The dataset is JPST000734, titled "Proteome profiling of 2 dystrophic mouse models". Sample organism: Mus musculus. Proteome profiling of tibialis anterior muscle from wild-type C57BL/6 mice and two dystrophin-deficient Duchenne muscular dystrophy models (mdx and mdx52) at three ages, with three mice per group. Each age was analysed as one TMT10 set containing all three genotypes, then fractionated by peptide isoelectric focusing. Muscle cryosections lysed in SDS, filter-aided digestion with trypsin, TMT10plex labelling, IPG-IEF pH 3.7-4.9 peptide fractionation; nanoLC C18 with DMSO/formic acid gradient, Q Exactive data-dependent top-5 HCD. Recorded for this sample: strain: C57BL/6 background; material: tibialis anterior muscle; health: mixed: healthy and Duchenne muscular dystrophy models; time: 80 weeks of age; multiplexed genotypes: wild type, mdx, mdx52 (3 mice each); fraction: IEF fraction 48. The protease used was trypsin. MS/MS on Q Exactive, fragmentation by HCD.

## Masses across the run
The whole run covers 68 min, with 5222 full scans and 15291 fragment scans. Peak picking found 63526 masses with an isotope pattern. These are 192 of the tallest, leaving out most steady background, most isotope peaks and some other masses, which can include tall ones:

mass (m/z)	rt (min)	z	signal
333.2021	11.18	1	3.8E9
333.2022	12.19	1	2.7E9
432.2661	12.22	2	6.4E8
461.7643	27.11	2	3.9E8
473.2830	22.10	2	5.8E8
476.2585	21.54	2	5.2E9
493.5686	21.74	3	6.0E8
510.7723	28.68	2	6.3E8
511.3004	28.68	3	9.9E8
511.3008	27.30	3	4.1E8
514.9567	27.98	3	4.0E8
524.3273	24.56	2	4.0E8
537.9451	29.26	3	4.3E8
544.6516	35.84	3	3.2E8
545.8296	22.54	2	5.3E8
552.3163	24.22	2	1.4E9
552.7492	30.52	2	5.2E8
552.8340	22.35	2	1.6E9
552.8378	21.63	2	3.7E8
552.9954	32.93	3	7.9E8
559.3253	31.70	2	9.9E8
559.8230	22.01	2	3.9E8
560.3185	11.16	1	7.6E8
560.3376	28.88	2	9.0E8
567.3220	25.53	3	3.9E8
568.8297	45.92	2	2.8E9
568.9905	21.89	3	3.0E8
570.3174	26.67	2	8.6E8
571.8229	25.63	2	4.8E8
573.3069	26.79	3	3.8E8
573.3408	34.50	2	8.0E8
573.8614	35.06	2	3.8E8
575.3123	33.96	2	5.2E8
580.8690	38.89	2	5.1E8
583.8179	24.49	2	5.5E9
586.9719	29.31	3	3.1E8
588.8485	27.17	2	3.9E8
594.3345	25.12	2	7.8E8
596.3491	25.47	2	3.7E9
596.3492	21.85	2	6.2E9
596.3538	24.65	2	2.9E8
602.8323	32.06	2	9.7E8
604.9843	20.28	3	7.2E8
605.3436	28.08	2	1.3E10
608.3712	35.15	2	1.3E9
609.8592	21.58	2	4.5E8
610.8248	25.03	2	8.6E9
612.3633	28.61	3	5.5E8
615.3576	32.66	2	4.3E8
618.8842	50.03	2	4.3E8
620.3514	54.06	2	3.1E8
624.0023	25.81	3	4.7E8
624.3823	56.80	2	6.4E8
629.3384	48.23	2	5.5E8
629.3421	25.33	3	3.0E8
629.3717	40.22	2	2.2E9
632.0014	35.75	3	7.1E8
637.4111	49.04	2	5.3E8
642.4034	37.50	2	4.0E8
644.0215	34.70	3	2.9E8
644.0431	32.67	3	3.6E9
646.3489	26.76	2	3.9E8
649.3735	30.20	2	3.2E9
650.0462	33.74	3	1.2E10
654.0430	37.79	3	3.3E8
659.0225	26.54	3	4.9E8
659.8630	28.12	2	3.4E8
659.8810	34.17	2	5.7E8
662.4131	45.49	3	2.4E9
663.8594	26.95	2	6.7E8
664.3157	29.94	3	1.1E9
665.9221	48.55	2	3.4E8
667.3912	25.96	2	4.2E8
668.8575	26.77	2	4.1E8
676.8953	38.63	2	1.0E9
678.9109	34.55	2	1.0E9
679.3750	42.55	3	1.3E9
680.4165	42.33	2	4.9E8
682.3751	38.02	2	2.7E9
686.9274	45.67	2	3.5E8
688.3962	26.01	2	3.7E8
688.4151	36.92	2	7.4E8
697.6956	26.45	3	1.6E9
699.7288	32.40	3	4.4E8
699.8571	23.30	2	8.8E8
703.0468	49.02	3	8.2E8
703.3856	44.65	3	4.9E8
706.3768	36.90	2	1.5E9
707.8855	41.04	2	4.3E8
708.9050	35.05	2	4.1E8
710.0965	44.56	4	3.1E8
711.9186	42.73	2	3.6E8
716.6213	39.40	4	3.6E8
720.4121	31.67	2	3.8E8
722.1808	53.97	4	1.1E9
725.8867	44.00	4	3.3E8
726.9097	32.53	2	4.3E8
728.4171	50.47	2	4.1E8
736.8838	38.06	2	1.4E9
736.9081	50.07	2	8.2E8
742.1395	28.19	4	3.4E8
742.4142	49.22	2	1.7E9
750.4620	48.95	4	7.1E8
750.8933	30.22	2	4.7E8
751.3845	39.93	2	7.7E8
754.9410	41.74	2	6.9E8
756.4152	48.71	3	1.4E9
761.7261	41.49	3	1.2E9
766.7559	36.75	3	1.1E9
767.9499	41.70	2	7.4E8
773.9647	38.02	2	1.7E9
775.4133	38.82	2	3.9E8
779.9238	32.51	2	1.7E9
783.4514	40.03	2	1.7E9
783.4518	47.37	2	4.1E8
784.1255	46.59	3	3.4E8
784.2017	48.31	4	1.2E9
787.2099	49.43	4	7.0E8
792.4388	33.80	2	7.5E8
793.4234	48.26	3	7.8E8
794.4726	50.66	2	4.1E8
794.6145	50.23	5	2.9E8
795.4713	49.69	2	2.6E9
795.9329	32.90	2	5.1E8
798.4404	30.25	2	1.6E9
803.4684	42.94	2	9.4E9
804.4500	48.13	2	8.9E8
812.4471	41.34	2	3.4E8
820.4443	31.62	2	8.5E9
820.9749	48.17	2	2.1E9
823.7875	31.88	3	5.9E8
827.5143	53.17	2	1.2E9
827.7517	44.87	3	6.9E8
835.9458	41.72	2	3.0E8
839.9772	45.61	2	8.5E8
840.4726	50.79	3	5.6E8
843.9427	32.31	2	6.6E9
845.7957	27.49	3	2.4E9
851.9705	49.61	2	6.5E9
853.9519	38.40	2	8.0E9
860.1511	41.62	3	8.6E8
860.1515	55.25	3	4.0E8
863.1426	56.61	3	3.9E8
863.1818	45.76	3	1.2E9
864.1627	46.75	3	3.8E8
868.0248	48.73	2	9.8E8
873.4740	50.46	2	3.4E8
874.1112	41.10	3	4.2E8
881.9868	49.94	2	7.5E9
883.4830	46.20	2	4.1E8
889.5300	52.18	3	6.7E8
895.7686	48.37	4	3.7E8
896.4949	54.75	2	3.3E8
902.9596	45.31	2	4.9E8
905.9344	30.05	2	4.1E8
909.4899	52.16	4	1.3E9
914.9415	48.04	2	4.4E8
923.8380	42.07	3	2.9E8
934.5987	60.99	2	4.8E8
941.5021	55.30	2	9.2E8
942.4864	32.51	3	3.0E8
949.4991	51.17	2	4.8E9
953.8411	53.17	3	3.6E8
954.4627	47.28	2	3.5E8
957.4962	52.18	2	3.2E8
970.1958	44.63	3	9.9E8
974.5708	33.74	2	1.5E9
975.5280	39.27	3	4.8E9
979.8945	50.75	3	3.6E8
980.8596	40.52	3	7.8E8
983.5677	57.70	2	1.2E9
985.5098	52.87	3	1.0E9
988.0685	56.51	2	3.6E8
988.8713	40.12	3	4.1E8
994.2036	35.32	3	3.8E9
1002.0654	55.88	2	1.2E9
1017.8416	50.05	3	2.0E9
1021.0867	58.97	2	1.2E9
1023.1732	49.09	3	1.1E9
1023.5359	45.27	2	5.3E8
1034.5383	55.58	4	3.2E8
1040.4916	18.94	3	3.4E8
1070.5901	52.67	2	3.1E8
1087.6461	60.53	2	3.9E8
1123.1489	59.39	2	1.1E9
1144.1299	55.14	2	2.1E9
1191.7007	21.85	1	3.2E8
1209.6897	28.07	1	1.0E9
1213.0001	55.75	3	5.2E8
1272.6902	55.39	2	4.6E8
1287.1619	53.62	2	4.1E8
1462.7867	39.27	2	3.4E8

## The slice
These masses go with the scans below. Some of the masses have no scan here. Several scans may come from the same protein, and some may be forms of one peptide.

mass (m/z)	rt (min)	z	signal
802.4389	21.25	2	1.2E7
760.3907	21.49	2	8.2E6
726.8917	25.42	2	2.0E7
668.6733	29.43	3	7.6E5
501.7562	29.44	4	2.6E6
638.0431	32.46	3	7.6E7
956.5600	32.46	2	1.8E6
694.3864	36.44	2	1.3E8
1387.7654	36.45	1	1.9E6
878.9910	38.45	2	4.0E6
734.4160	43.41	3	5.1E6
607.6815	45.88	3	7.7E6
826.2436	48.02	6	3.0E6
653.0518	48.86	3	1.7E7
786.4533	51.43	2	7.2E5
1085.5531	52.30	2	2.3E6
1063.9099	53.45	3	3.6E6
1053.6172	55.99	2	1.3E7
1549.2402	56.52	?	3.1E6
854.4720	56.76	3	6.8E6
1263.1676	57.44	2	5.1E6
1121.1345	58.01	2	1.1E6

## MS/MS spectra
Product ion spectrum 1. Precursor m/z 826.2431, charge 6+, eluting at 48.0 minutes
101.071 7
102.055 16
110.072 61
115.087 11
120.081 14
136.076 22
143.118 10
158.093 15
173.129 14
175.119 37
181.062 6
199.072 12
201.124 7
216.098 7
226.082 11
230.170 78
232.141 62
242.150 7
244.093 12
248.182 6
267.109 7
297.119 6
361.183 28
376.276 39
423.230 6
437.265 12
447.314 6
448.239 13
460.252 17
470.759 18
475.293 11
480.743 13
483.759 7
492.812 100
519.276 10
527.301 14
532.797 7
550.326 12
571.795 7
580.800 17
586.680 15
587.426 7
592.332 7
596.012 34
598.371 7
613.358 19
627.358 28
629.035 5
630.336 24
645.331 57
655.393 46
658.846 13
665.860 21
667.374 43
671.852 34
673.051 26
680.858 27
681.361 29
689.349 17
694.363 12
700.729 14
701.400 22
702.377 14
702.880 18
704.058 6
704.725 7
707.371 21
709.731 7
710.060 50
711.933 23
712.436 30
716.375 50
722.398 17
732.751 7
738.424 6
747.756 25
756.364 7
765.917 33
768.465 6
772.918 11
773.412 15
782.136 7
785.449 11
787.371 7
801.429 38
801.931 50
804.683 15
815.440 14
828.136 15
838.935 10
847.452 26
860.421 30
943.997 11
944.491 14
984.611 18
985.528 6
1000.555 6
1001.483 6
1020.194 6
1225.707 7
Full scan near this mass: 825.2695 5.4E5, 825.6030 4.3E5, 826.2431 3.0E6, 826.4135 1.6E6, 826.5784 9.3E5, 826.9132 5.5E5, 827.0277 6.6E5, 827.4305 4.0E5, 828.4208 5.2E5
Ranked matches:
1. [TMT6plex]-ALC[Carbamidomethyl]DRDVTVTAIGIGDM[Oxidation]FHETHESEN[Deamidated]LYSIAC[Carbamidomethyl]DK[TMT6plex]PQQVR at M+1 (prob. 55%)
2. [TMT6plex]-ALC[Carbamidomethyl]DRDVTVTAIGIGDM[Oxidation]FHETHESENLYSIAC[Carbamidomethyl]DK[TMT6plex]PQQVR at M+2 (prob. 30%)
3. none of these (prob. 15%)
What each peak is, taking the likeliest candidate: 101.071 [imm Q], 102.055 [imm E], 110.072 [imm H], 120.081 [imm F], 136.076 [imm Y], 158.093 [y1-17], 175.119 [y1], 230.170 [whole tag], 242.150 [internal AIG], 423.230 [b5(2+)], 480.743 [b6(2+)], 492.812 [y6(2+)], 550.326 [y7(2+)], 571.795 [b8-18(2+)], 580.800 [b8(2+)], 627.358 [y5], 630.336 [b9(2+)], 665.860 [y9(2+)], 671.852 [b10-18(2+)], 680.858 [b10(2+)], 681.361 [b10(2+) 13C], 689.349 [b4], 707.371 [b11-18(2+)], 716.375 [b11(2+)], 722.398 [y10(2+)], 765.917 [y11(2+)], 772.918 [b12(2+)], 801.429 [b13(2+)], 801.931 [b13(2+) 13C], 838.935 [y12-17(2+)], 847.452 [y12(2+)], 943.997 [b16(2+)], 944.491 [b16(2+) 13C], 984.611 [y6]

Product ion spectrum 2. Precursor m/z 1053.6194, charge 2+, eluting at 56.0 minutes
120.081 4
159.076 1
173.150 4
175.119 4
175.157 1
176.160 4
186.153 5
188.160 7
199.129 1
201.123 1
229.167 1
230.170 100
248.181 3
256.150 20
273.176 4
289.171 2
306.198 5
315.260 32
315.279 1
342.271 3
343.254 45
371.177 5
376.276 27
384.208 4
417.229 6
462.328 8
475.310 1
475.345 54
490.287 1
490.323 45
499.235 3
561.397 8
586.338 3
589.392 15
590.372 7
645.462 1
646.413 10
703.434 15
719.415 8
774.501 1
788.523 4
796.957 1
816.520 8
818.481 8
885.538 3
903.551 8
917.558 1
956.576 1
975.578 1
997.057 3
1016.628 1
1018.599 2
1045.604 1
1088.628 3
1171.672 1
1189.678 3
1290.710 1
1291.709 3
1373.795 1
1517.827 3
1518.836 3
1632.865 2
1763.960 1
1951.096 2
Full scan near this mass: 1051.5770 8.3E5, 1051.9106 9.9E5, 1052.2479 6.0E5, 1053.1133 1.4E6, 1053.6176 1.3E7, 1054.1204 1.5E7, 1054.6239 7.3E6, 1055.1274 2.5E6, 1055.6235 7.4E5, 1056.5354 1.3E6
Ranked matches:
1. [TMT6plex]-IFVGGLSANTVVEDVK[TMT6plex] (prob. 99%)
What each peak is: 120.081 [imm F], 159.076 [internal SA], 201.123 [internal LS], 230.170 [whole tag], 315.260 [a1], 343.254 [b1], 376.276 [y1], 462.328 [a2], 475.345 [y2], 490.323 [b2], 561.397 [a3], 589.392 [b3], 590.372 [y3], 646.413 [b4], 703.434 [b5], 719.415 [y4], 788.523 [a6], 816.520 [b6], 818.481 [y5], 885.538 [b7-18], 903.551 [b7], 917.558 [y6], 956.576 [b8-18], 1018.599 [y7], 1088.628 [b9], 1171.672 [b10-18], 1189.678 [b10], 1290.710 [y10], 1517.827 [y13], 1518.836 [y13 13C], 1763.960 [y15]

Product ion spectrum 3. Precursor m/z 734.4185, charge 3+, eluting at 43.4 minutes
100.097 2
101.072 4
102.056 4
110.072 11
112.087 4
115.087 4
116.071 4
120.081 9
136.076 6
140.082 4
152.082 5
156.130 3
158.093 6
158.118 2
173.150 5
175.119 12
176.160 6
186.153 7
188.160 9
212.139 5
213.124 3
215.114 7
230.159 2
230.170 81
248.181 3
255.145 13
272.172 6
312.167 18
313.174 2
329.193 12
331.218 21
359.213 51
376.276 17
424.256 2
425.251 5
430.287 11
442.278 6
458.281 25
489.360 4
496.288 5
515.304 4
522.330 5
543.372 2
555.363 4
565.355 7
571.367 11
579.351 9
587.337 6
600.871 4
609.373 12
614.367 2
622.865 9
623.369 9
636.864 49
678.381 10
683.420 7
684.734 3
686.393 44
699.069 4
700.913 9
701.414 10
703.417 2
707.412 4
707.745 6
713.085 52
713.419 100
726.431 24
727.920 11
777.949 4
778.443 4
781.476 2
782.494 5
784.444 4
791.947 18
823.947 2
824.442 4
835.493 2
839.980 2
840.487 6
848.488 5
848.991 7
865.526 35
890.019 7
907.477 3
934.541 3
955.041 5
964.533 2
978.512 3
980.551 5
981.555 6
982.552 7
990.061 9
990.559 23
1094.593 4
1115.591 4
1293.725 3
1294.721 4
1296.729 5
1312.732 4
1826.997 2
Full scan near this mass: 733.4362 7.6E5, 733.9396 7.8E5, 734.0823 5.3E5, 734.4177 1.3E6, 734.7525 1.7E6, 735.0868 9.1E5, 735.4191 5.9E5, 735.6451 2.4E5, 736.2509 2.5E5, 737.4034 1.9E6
Ranked matches:
1. [TMT6plex]-EVLDK[TMT6plex]NDM[Oxidation]VQLLGPR (prob. 99%)
What each peak is: 101.072 [imm Q], 102.056 [imm E], 112.087 [imm R-17], 158.093 [y1-17], 175.119 [y1], 230.170 [whole tag], 255.145 [y2-17], 272.172 [y2], 312.167 [y3-17], 329.193 [y3], 331.218 [a1], 359.213 [b1], 425.251 [y4-17], 430.287 [a2], 442.278 [y4], 458.281 [b2], 522.330 [b5(2+)], 543.372 [a3], 555.363 [y5], 571.367 [b3], 579.351 [b6(2+)], 587.337 [internal DK[TMT6plex]N], 636.864 [b7(2+)], 683.420 [y6], 686.393 [b4], 713.085 [p-64(3+)], 713.419 [p-64(3+) 13C], 782.494 [y7], 823.947 [b10(2+)], 824.442 [b10(2+) 13C], 865.526 [y8-64], 980.551 [y9-64], 981.555 [y9-64 13C], 1094.593 [y10-64]

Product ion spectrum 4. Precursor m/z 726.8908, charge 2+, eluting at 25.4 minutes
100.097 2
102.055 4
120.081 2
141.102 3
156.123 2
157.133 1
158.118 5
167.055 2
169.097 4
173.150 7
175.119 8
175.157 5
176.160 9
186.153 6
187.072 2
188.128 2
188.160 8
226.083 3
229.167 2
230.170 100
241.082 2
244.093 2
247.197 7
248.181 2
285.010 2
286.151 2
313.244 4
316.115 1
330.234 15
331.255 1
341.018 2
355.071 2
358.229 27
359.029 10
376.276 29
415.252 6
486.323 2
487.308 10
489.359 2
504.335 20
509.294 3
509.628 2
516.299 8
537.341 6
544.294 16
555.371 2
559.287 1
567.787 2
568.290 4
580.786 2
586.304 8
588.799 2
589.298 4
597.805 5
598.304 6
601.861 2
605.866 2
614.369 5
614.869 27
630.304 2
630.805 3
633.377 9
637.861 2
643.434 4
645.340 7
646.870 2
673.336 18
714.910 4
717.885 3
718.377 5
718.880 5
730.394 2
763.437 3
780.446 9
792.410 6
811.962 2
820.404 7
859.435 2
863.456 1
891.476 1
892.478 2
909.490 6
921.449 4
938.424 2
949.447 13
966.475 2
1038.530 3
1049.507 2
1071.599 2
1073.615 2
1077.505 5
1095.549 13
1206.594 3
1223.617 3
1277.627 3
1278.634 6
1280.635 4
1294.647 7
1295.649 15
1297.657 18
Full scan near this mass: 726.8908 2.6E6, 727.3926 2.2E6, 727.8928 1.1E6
Ranked matches:
1. [TMT6plex]-QGEEFEQK[TMT6plex] (prob. 99%)
What each peak is: 102.055 [imm E], 120.081 [imm F], 230.170 [whole tag], 316.115 [internal GEE], 330.234 [a1], 358.229 [b1], 376.276 [y1], 415.252 [b2], 486.323 [y2-18], 487.308 [y2-17], 504.335 [y2], 516.299 [a3], 544.294 [b3], 633.377 [y3], 645.340 [a4], 673.336 [b4], 717.885 [p-18(2+)], 718.377 [p-17(2+)], 718.880 [p-17(2+) 13C], 780.446 [y4], 792.410 [a5], 820.404 [b5], 891.476 [y5-18], 892.478 [y5-18 13C], 909.490 [y5], 921.449 [a6], 949.447 [b6], 1038.530 [y6], 1049.507 [a7], 1077.505 [b7], 1095.549 [y7]

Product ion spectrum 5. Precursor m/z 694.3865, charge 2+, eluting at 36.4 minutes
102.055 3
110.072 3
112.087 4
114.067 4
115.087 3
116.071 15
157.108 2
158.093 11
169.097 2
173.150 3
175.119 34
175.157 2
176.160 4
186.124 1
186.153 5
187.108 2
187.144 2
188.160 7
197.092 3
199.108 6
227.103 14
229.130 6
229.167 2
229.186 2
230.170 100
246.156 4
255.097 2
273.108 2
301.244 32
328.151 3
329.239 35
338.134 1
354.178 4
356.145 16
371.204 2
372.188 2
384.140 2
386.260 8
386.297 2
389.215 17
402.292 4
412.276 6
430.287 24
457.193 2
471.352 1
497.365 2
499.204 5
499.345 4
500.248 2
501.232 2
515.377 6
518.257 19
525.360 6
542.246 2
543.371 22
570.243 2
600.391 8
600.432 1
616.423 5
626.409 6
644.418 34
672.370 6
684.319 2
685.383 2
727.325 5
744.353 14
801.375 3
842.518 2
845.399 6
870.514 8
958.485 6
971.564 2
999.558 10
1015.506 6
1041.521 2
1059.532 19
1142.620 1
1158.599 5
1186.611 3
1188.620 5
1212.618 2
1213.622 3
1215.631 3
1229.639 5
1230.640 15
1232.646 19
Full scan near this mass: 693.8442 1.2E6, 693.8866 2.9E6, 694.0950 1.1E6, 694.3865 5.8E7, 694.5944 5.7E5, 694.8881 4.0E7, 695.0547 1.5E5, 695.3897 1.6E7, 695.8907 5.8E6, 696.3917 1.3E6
Ranked matches:
1. [TMT6plex]-VTLTPEEE[Methyl]AR (prob. 90%)
What each peak is: 102.055 [imm E], 112.087 [imm R-17], 157.108 [y1-18], 158.093 [y1-17], 175.119 [y1], 199.108 [internal TP], 227.103 [internal PE], 229.130 [y2-17], 230.170 [whole tag], 246.156 [y2], 255.097 [internal EE[Methyl]-18], 273.108 [internal EE[Methyl]], 301.244 [a1], 328.151 [internal TPE], 329.239 [b1], 338.134 [internal PEE-18], 356.145 [internal PEE], 371.204 [y3-18], 372.188 [y3-17], 389.215 [y3], 402.292 [a2], 412.276 [b2-18], 430.287 [b2], 457.193 [internal TPEE], 499.204 [internal PEEE[Methyl]], 500.248 [y4-18], 501.232 [y4-17], 515.377 [a3], 518.257 [y4], 525.360 [b3-18], 543.371 [b3], 570.243 [internal PEEE[Methyl]A], 616.423 [a4], 626.409 [b4-18], 644.418 [b4], 685.383 [p-18(2+)], 727.325 [y6-17], 744.353 [y6], 842.518 [a6], 845.399 [y7], 870.514 [b6], 958.485 [y8], 971.564 [a7], 999.558 [b7], 1041.521 [y9-18], 1059.532 [y9], 1142.620 [b8]

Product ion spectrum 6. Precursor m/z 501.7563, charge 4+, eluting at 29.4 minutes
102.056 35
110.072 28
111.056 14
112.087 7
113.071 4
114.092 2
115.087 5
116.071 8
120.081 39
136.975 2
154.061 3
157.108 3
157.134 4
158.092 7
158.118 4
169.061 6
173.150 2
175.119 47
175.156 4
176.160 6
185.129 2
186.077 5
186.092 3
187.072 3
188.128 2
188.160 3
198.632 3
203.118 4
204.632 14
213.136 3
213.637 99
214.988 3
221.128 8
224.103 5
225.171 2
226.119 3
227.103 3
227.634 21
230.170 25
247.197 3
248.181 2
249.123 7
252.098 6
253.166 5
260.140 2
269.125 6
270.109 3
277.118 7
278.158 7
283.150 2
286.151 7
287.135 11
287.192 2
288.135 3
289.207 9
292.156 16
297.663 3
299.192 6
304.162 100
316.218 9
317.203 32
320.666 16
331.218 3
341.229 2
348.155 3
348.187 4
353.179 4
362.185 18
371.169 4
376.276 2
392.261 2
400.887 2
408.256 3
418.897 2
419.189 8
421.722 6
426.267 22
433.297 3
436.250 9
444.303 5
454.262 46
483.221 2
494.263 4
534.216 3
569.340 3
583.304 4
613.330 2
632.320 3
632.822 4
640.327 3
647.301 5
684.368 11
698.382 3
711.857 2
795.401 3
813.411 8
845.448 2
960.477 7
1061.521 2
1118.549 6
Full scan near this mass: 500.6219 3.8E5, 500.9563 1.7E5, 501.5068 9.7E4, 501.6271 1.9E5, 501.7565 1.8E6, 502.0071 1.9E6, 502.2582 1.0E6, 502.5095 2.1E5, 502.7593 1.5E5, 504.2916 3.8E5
Ranked matches:
1. [TMT6plex]-SHEGTFEAIRLDDER (prob. 99%)
What each peak is: 102.056 [imm E], 110.072 [imm H], 112.087 [imm R-17], 120.081 [imm F], 157.108 [y1-18], 157.134 [internal AI-28], 158.092 [y1-17], 169.061 [internal EG-18], 175.119 [y1], 185.129 [internal AI], 187.072 [internal EG], 221.128 [internal TF-28], 227.634 [b2(2+)], 230.170 [whole tag], 249.123 [internal TF], 277.118 [internal FE], 283.150 [b3-18(2+)], 286.151 [y2-18], 287.135 [y2-17], 289.207 [a1], 292.156 [b3(2+)], 304.162 [y2], 317.203 [b1], 320.666 [b4(2+)], 341.229 [internal AIR], 348.155 [internal FEA], 362.185 [b5-18(2+)], 419.189 [y3], 426.267 [a2], 436.250 [b2-18], 454.262 [b2], 494.263 [y8(2+)], 534.216 [y4], 583.304 [b3], 632.320 [y10(2+)], 632.822 [y10(2+) 13C], 640.327 [b4], 647.301 [y5]

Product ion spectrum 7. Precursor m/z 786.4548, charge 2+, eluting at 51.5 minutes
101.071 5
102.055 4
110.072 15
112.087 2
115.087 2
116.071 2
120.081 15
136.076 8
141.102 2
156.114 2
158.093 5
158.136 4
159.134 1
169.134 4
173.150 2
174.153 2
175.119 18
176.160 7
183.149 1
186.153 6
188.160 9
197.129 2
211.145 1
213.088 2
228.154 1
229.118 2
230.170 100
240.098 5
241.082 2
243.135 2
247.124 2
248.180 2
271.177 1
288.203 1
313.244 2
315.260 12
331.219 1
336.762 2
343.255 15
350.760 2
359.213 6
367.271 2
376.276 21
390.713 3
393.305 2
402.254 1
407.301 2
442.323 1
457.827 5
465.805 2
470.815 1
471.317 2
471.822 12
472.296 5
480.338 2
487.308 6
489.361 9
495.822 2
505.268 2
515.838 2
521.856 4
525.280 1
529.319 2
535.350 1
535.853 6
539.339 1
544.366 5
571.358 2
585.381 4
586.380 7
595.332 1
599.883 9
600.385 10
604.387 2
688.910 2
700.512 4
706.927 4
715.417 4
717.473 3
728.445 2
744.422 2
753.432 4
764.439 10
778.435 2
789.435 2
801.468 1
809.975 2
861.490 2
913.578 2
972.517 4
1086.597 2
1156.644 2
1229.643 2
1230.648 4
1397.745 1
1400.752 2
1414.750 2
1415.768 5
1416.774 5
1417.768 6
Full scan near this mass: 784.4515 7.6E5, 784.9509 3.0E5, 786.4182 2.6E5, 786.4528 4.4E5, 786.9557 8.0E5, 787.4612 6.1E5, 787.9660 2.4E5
Ranked matches:
1. [TMT6plex]-IGSVEEQLAQLR (prob. 99%)
What each peak is: 101.071 [imm Q], 102.055 [imm E], 112.087 [imm R-17], 158.093 [y1-17], 175.119 [y1], 230.170 [whole tag], 271.177 [y2-17], 288.203 [y2], 315.260 [a1], 343.255 [b1], 487.308 [b3], 586.380 [b4], 600.385 [y5], 715.417 [b5], 728.445 [y6], 972.517 [b7], 1156.644 [b9], 1229.643 [y11]

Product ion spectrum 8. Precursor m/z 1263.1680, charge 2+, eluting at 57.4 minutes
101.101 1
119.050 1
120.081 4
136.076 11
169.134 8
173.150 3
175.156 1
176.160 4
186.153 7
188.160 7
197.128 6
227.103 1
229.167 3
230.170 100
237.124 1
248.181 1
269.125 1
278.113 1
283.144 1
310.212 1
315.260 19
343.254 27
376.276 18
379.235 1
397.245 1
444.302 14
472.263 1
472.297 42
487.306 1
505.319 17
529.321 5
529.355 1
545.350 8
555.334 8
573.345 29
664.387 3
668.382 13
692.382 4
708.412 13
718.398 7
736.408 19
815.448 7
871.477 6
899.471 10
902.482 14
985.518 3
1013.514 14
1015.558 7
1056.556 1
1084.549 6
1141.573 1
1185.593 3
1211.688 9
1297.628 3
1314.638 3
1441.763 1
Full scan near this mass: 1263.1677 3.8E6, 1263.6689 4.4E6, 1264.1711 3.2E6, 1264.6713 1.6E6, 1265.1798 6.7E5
Ranked matches: unknown

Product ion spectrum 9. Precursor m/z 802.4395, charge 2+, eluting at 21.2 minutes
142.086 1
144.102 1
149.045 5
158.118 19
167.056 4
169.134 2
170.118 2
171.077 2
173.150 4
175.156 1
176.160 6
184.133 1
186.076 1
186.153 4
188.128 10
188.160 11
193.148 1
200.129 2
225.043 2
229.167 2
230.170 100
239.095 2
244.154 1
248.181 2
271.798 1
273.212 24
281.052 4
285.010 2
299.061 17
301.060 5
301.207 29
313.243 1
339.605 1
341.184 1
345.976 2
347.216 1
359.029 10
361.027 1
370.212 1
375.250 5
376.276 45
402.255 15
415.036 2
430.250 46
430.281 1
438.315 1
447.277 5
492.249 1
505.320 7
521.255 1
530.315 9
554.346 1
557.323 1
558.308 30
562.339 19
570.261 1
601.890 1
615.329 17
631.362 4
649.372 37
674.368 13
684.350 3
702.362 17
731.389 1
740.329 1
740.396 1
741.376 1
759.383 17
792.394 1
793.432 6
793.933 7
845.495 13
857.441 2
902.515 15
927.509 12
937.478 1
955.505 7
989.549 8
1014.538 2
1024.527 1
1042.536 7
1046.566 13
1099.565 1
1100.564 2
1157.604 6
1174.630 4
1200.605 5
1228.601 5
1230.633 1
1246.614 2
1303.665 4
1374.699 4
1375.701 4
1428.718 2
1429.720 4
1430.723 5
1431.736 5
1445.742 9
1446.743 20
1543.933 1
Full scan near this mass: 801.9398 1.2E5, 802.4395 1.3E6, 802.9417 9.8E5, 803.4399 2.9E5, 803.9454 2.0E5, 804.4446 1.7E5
Ranked matches:
1. [TMT6plex]-AEQGSGPVSGEK[TMT6plex] (prob. 99%)
What each peak is: 230.170 [whole tag], 273.212 [a1], 301.207 [b1], 341.184 [internal SGPV], 376.276 [y1], 402.255 [a2], 430.250 [b2], 505.320 [y2], 530.315 [a3], 558.308 [b3], 562.339 [y3], 615.329 [b4], 631.362 [y4-18], 649.372 [y4], 674.368 [a5], 684.350 [b5-18], 702.362 [b5], 731.389 [a6], 741.376 [b6-18], 759.383 [b6], 793.432 [p-18(2+)], 793.933 [p-18(2+) 13C], 845.495 [y6], 902.515 [y7], 927.509 [a8], 955.505 [b8], 989.549 [y8], 1014.538 [a9], 1024.527 [b9-18], 1042.536 [b9], 1046.566 [y9], 1099.565 [b10], 1100.564 [b10 13C], 1157.604 [y10-17], 1174.630 [y10], 1200.605 [a11], 1228.601 [b11], 1303.665 [y11]

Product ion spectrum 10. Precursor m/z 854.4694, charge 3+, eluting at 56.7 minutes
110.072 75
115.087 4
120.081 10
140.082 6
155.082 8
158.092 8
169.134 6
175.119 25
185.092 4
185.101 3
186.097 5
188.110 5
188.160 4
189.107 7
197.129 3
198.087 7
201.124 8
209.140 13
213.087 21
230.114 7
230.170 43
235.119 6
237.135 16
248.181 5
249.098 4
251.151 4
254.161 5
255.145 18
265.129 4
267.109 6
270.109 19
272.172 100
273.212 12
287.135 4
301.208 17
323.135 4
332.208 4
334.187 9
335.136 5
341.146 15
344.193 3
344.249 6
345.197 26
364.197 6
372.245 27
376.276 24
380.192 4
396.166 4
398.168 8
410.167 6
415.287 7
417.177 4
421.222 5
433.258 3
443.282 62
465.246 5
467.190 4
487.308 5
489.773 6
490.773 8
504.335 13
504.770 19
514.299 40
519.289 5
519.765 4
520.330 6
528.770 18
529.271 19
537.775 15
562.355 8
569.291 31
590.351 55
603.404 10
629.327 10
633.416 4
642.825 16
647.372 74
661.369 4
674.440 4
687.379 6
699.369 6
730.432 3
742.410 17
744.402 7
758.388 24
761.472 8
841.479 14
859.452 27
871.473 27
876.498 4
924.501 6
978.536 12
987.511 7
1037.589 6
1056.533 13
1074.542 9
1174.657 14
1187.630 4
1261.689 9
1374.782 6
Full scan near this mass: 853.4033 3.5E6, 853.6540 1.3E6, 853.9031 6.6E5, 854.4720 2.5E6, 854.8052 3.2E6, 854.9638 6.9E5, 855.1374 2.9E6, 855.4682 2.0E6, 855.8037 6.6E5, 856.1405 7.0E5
Ranked matches:
1. [TMT6plex]-AAAFGPDQSLLSPVHVLDLEPR (prob. 99%)
What each peak is: 110.072 [imm H], 120.081 [imm F], 155.082 [internal GP], 158.092 [y1-17], 169.134 [internal PV-28], 175.119 [y1], 185.092 [internal SP], 197.129 [internal PV], 201.124 [internal SL], 209.140 [internal VH-28], 213.087 [internal PD], 230.170 [whole tag], 237.135 [internal VH], 254.161 [y2-18], 255.145 [y2-17], 270.109 [internal GPD], 272.172 [y2], 273.212 [a1], 301.208 [b1], 334.187 [internal PVH], 341.146 [internal PDQ], 344.249 [a2], 372.245 [b2], 398.168 [internal GPDQ], 415.287 [a3], 417.177 [internal FGPD], 421.222 [internal SPVH], 433.258 [internal PVHV], 443.282 [b3], 465.246 [internal HVLD], 489.773 [y8(2+)], 514.299 [y4], 562.355 [a4], 590.351 [b4], 629.327 [y5], 647.372 [b5], 661.369 [internal PVHVLD], 742.410 [y6], 841.479 [y7], 859.452 [b7], 978.536 [y8], 987.511 [b8], 1056.533 [b9-18], 1074.542 [b9], 1174.657 [y10], 1187.630 [b10], 1261.689 [y11], 1374.782 [y12]

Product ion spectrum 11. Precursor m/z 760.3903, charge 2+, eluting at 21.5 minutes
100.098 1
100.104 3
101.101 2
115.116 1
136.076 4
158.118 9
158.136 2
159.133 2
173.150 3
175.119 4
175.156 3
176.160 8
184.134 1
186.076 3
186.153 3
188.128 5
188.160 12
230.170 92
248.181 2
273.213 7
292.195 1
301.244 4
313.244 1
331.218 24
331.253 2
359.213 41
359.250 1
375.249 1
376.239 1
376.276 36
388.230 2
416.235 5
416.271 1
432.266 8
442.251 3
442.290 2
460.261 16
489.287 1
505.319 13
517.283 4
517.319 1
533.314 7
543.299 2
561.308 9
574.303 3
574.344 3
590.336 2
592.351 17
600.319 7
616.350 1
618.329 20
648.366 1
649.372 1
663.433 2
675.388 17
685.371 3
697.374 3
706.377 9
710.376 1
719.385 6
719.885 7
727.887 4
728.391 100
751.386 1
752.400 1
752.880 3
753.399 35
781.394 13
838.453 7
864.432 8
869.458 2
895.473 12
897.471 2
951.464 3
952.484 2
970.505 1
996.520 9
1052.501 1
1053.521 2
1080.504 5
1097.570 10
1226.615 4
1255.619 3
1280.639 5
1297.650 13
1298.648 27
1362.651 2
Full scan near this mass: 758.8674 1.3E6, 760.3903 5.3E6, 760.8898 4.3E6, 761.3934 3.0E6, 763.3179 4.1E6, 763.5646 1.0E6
Ranked matches:
1. [TMT6plex]-ETTGYM[Oxidation]SEK[TMT6plex] (prob. 99%)
What each peak is: 136.076 [imm Y], 230.170 [whole tag], 331.218 [a1], 359.213 [b1], 359.250 [y1-17], 376.276 [y1], 432.266 [a2], 442.251 [b2-18], 460.261 [b2], 505.319 [y2], 533.314 [a3], 543.299 [b3-18], 561.308 [b3], 574.344 [y3-18], 590.336 [a4], 592.351 [y3], 600.319 [b4-18], 618.329 [b4], 675.388 [y4-64], 728.391 [p-64(2+)], 751.386 [p-18(2+)], 753.399 [a5], 781.394 [b5], 838.453 [y5-64], 864.432 [b6-64], 895.473 [y6-64], 951.464 [b7-64], 996.520 [y7-64], 1080.504 [b8-64], 1097.570 [y8-64]

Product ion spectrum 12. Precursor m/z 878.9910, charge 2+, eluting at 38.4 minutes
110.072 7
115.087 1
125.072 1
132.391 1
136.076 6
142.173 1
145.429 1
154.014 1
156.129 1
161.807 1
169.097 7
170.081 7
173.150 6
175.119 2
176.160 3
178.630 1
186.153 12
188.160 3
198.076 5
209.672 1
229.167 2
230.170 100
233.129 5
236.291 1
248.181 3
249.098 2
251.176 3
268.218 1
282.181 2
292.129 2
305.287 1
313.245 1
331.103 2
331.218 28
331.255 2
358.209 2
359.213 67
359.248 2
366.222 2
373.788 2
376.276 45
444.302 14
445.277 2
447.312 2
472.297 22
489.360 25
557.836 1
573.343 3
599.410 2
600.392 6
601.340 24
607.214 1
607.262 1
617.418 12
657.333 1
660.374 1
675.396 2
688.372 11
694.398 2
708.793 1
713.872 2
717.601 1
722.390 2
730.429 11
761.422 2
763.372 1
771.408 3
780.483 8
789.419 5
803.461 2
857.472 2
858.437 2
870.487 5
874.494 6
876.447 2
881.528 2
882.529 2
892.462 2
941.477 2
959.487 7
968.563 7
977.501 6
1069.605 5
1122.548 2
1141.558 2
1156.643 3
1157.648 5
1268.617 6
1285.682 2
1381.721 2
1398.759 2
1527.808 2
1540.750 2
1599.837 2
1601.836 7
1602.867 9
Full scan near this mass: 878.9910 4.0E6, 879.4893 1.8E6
Ranked matches:
1. [TMT6plex]-EIESTSTYQLK[TMT6plex] (prob. 99%)
What each peak is: 136.076 [imm Y], 230.170 [whole tag], 292.129 [internal YQ], 331.218 [a1], 359.213 [b1], 359.248 [y1-17], 376.276 [y1], 444.302 [a2], 472.297 [b2], 489.360 [y2], 573.343 [a3], 599.410 [y3-18], 600.392 [y3-17], 601.340 [b3], 617.418 [y3], 660.374 [a4], 688.372 [b4], 761.422 [a5], 771.408 [b5-18], 780.483 [y4], 789.419 [b5], 858.437 [b6-18], 876.447 [b6], 881.528 [y5], 959.487 [b7-18], 968.563 [y6], 977.501 [b7], 1069.605 [y7], 1122.548 [b8-18], 1156.643 [y8], 1268.617 [b9], 1285.682 [y9], 1398.759 [y10]

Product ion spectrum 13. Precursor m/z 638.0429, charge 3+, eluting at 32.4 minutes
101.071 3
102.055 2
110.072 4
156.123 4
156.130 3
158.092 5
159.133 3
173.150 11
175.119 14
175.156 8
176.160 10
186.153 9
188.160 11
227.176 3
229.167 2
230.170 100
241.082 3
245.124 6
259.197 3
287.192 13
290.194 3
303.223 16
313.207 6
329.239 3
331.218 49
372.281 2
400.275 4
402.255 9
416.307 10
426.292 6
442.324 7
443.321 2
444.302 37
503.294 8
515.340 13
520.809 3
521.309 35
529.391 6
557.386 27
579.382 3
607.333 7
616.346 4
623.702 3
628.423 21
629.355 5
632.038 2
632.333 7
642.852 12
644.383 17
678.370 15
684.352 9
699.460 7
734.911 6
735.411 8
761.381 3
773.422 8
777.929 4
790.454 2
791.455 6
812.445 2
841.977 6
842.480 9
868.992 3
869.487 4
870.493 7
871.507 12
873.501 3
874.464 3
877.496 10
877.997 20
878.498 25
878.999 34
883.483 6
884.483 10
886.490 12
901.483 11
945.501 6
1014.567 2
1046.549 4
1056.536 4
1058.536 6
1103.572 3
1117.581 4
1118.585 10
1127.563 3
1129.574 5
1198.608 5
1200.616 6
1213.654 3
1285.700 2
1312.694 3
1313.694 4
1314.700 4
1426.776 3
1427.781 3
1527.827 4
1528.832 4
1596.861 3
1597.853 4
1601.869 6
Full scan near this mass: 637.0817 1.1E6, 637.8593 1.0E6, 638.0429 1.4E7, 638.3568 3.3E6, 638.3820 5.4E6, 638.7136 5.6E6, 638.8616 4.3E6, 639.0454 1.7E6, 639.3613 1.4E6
Ranked matches:
1. [TMT6plex]-TELQRMQPALALRR (prob. 98%)
What each peak is: 101.071 [imm Q], 102.055 [imm E], 158.092 [y1-17], 175.119 [y1], 230.170 [whole tag], 303.223 [a1], 313.207 [y2-18], 331.218 [b1], 426.292 [y3-18], 444.302 [y3], 515.340 [y4], 607.333 [b8(2+)], 628.423 [y5], 632.038 [p-18(3+)], 642.852 [b9(2+)], 699.460 [y6], 734.911 [b11(2+)], 735.411 [b11(2+) 13C], 791.455 [b12(2+)], 1213.654 [b8]

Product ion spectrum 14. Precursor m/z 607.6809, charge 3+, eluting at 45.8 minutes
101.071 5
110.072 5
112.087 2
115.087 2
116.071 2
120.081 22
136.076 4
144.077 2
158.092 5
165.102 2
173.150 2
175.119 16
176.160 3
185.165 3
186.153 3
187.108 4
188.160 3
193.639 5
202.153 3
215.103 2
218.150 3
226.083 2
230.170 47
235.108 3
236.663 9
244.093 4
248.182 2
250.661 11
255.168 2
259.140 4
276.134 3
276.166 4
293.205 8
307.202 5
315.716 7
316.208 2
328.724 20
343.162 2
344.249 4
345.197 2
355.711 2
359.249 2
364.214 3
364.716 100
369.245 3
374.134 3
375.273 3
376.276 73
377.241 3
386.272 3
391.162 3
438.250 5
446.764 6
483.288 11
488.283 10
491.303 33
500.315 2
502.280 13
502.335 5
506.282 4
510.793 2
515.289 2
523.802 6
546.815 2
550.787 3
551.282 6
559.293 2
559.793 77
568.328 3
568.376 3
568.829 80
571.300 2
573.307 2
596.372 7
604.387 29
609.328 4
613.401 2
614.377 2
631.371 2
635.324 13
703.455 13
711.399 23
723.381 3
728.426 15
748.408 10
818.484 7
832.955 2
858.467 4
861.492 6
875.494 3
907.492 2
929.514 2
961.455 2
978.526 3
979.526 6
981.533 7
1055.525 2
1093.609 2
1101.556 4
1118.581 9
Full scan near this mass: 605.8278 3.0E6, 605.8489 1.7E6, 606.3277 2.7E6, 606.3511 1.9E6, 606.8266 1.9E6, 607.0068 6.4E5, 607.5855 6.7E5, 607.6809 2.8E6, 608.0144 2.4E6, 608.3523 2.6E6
Ranked matches:
1. [TMT6plex]-RNLDFQDVLDK[TMT6plex] (prob. 99%)
What each peak is: 101.071 [imm Q], 112.087 [imm R-17], 120.081 [imm F], 187.108 [internal DV-28], 193.639 [b1(2+)], 215.103 [internal DV], 230.170 [whole tag], 244.093 [internal QD], 250.661 [b2(2+)], 276.134 [internal FQ], 307.202 [b3(2+)], 343.162 [internal NLD], 355.711 [b4-18(2+)], 359.249 [y1-17], 364.716 [b4(2+)], 376.276 [y1], 386.272 [b1], 391.162 [internal DFQ], 438.250 [b5(2+)], 483.288 [b2-17], 491.303 [y2], 500.315 [b2], 502.280 [b6(2+)], 550.787 [b7-18(2+)], 551.282 [b7-17(2+)], 559.793 [b7(2+)], 596.372 [b3-17], 604.387 [y3], 609.328 [b8(2+)], 613.401 [b3], 703.455 [y4], 711.399 [b4-17], 723.381 [b10(2+)], 728.426 [b4], 818.484 [y5], 858.467 [b5-17], 875.494 [b5], 929.514 [y6-17], 1093.609 [y7], 1101.556 [b7-17], 1118.581 [b7]

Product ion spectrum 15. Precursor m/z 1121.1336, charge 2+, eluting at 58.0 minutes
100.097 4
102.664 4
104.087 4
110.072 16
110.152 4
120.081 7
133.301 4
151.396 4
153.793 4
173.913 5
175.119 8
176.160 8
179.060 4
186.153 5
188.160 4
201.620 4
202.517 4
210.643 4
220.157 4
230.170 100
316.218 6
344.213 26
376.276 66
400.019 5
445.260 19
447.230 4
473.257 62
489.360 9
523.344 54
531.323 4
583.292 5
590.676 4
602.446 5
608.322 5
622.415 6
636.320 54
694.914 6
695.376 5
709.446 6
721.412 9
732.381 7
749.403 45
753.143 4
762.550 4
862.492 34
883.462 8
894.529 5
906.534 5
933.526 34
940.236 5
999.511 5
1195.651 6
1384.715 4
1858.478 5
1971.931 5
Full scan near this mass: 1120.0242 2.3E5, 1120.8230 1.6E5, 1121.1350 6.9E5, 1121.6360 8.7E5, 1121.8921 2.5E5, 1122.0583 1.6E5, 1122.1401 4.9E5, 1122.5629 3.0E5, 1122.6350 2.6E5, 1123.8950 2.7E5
Ranked matches:
1. [TMT6plex]-NEYLLALEATNASVFK[TMT6plex] (prob. 99%)
What each peak is: 120.081 [imm F], 230.170 [whole tag], 316.218 [a1], 344.213 [b1], 376.276 [y1], 445.260 [a2], 473.257 [b2], 523.344 [y2], 608.322 [a3], 622.415 [y3], 636.320 [b3], 709.446 [y4], 721.412 [a4], 732.381 [b4-17], 749.403 [b4], 862.492 [b5], 894.529 [y6], 933.526 [b6], 1195.651 [y9]

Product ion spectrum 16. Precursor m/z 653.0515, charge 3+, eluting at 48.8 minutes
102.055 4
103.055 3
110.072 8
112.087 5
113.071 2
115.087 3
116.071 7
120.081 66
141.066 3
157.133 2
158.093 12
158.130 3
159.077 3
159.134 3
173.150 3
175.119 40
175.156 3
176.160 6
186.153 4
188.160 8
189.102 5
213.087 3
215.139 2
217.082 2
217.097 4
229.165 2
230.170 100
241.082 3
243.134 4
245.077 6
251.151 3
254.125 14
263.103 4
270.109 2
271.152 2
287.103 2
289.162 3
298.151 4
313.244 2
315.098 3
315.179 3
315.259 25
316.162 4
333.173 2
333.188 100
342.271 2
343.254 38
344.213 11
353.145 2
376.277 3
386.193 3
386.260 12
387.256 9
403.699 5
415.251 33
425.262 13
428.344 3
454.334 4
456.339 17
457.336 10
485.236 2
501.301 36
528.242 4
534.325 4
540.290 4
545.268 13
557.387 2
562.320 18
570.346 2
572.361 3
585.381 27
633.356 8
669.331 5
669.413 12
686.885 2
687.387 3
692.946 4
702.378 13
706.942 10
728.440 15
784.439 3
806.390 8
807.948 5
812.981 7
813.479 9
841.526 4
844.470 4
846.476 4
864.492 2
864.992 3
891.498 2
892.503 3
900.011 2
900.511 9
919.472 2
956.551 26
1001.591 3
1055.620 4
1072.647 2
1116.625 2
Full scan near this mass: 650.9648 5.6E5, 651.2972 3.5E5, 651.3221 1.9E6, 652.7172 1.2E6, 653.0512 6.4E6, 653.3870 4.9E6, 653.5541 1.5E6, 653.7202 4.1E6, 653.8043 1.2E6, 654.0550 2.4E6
Ranked matches:
1. [TMT6plex]-IIEE[Methyl]LDVK[TMT6plex]PDGTR (prob. 90%)
What each peak is: 102.055 [imm E], 112.087 [imm R-17], 141.066 [internal GT-18], 158.093 [y1-17], 159.077 [internal GT], 175.119 [y1], 213.087 [internal PD], 215.139 [internal IE-28], 230.170 [whole tag], 243.134 [internal IE], 270.109 [internal PDG], 315.179 [y3-18], 315.259 [a1], 316.162 [y3-17], 333.188 [y3], 343.254 [b1], 386.193 [internal IEE[Methyl]], 428.344 [a2], 456.339 [b2], 457.336 [internal VK[TMT6plex]], 501.301 [y7(2+)], 528.242 [y5-17], 545.268 [y5], 557.387 [a3], 570.346 [internal K[TMT6plex]PD], 572.361 [internal DVK[TMT6plex]], 585.381 [b3], 669.413 [internal DVK[TMT6plex]P], 686.885 [y10(2+)], 687.387 [y10(2+) 13C], 706.942 [b8(2+)], 728.440 [b4], 807.948 [y12(2+)], 812.981 [b10(2+)], 813.479 [b10(2+) 13C], 841.526 [b5], 956.551 [b6], 1001.591 [y7], 1055.620 [b7], 1116.625 [y8]

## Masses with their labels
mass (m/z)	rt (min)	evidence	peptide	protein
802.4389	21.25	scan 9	[TMT6plex]-AEQGSGPVSGEK[TMT6plex]	Col6a3
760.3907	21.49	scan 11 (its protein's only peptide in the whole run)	[TMT6plex]-ETTGYM[Oxidation]SEK[TMT6plex]	Ahnak2 (rests on one peptide)
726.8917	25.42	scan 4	[TMT6plex]-QGEEFEQK[TMT6plex]	Ak1
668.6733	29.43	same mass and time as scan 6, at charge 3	[TMT6plex]-SHEGTFEAIRLDDER	Col6a2
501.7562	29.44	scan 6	[TMT6plex]-SHEGTFEAIRLDDER	Col6a2
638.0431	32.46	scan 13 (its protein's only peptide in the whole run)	[TMT6plex]-TELQRMQPALALRR	Limk1 (rests on one peptide)
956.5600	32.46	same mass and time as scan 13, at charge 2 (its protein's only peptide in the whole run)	[TMT6plex]-TELQRMQPALALRR	Limk1 (rests on one peptide)
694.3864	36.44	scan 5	[TMT6plex]-VTLTPEEE[Methyl]AR	Ldha
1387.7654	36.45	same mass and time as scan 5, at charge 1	[TMT6plex]-VTLTPEEE[Methyl]AR	Ldha
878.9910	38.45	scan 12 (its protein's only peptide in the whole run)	[TMT6plex]-EIESTSTYQLK[TMT6plex]	Nos1 (rests on one peptide)
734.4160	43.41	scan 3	[TMT6plex]-EVLDK[TMT6plex]NDM[Oxidation]VQLLGPR	Afg3l2
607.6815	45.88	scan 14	[TMT6plex]-RNLDFQDVLDK[TMT6plex]	Rtcb
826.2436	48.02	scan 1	[TMT6plex]-ALC[Carbamidomethyl]DRDVTVTAIGIGDM[Oxidation]FHETHESEN[Deamidated]LYSIAC[Carbamidomethyl]DK[TMT6plex]PQQVR at M+1 (uncertain)	Col6a2
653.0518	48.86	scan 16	[TMT6plex]-IIEE[Methyl]LDVK[TMT6plex]PDGTR	Col6a3
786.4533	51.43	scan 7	[TMT6plex]-IGSVEEQLAQLR	KRT16 of Homo sapiens (or a close relative), a contaminant
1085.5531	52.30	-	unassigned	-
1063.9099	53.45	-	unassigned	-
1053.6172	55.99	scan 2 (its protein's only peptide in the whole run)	[TMT6plex]-IFVGGLSANTVVEDVK[TMT6plex]	Msi2 (rests on one peptide)
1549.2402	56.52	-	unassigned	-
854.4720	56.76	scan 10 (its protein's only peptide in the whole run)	[TMT6plex]-AAAFGPDQSLLSPVHVLDLEPR	Alkbh7 (rests on one peptide)
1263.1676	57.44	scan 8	unassigned	-
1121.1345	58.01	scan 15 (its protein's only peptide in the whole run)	[TMT6plex]-NEYLLALEATNASVFK[TMT6plex]	Srgap2 (rests on one peptide)

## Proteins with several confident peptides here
- Scans 1 and 6: 2 peptides of Collagen alpha-2(VI) chain (Col6a2, Q02788). These scans cover residues 681-695 and 761-799 of its 1034 residues.
- Scans 9 and 16: 2 peptides of Collagen alpha-3(VI) chain (Col6a3, E9PWQ3). These scans cover residues 861-873 and 1014-1025 of its 3284 residues.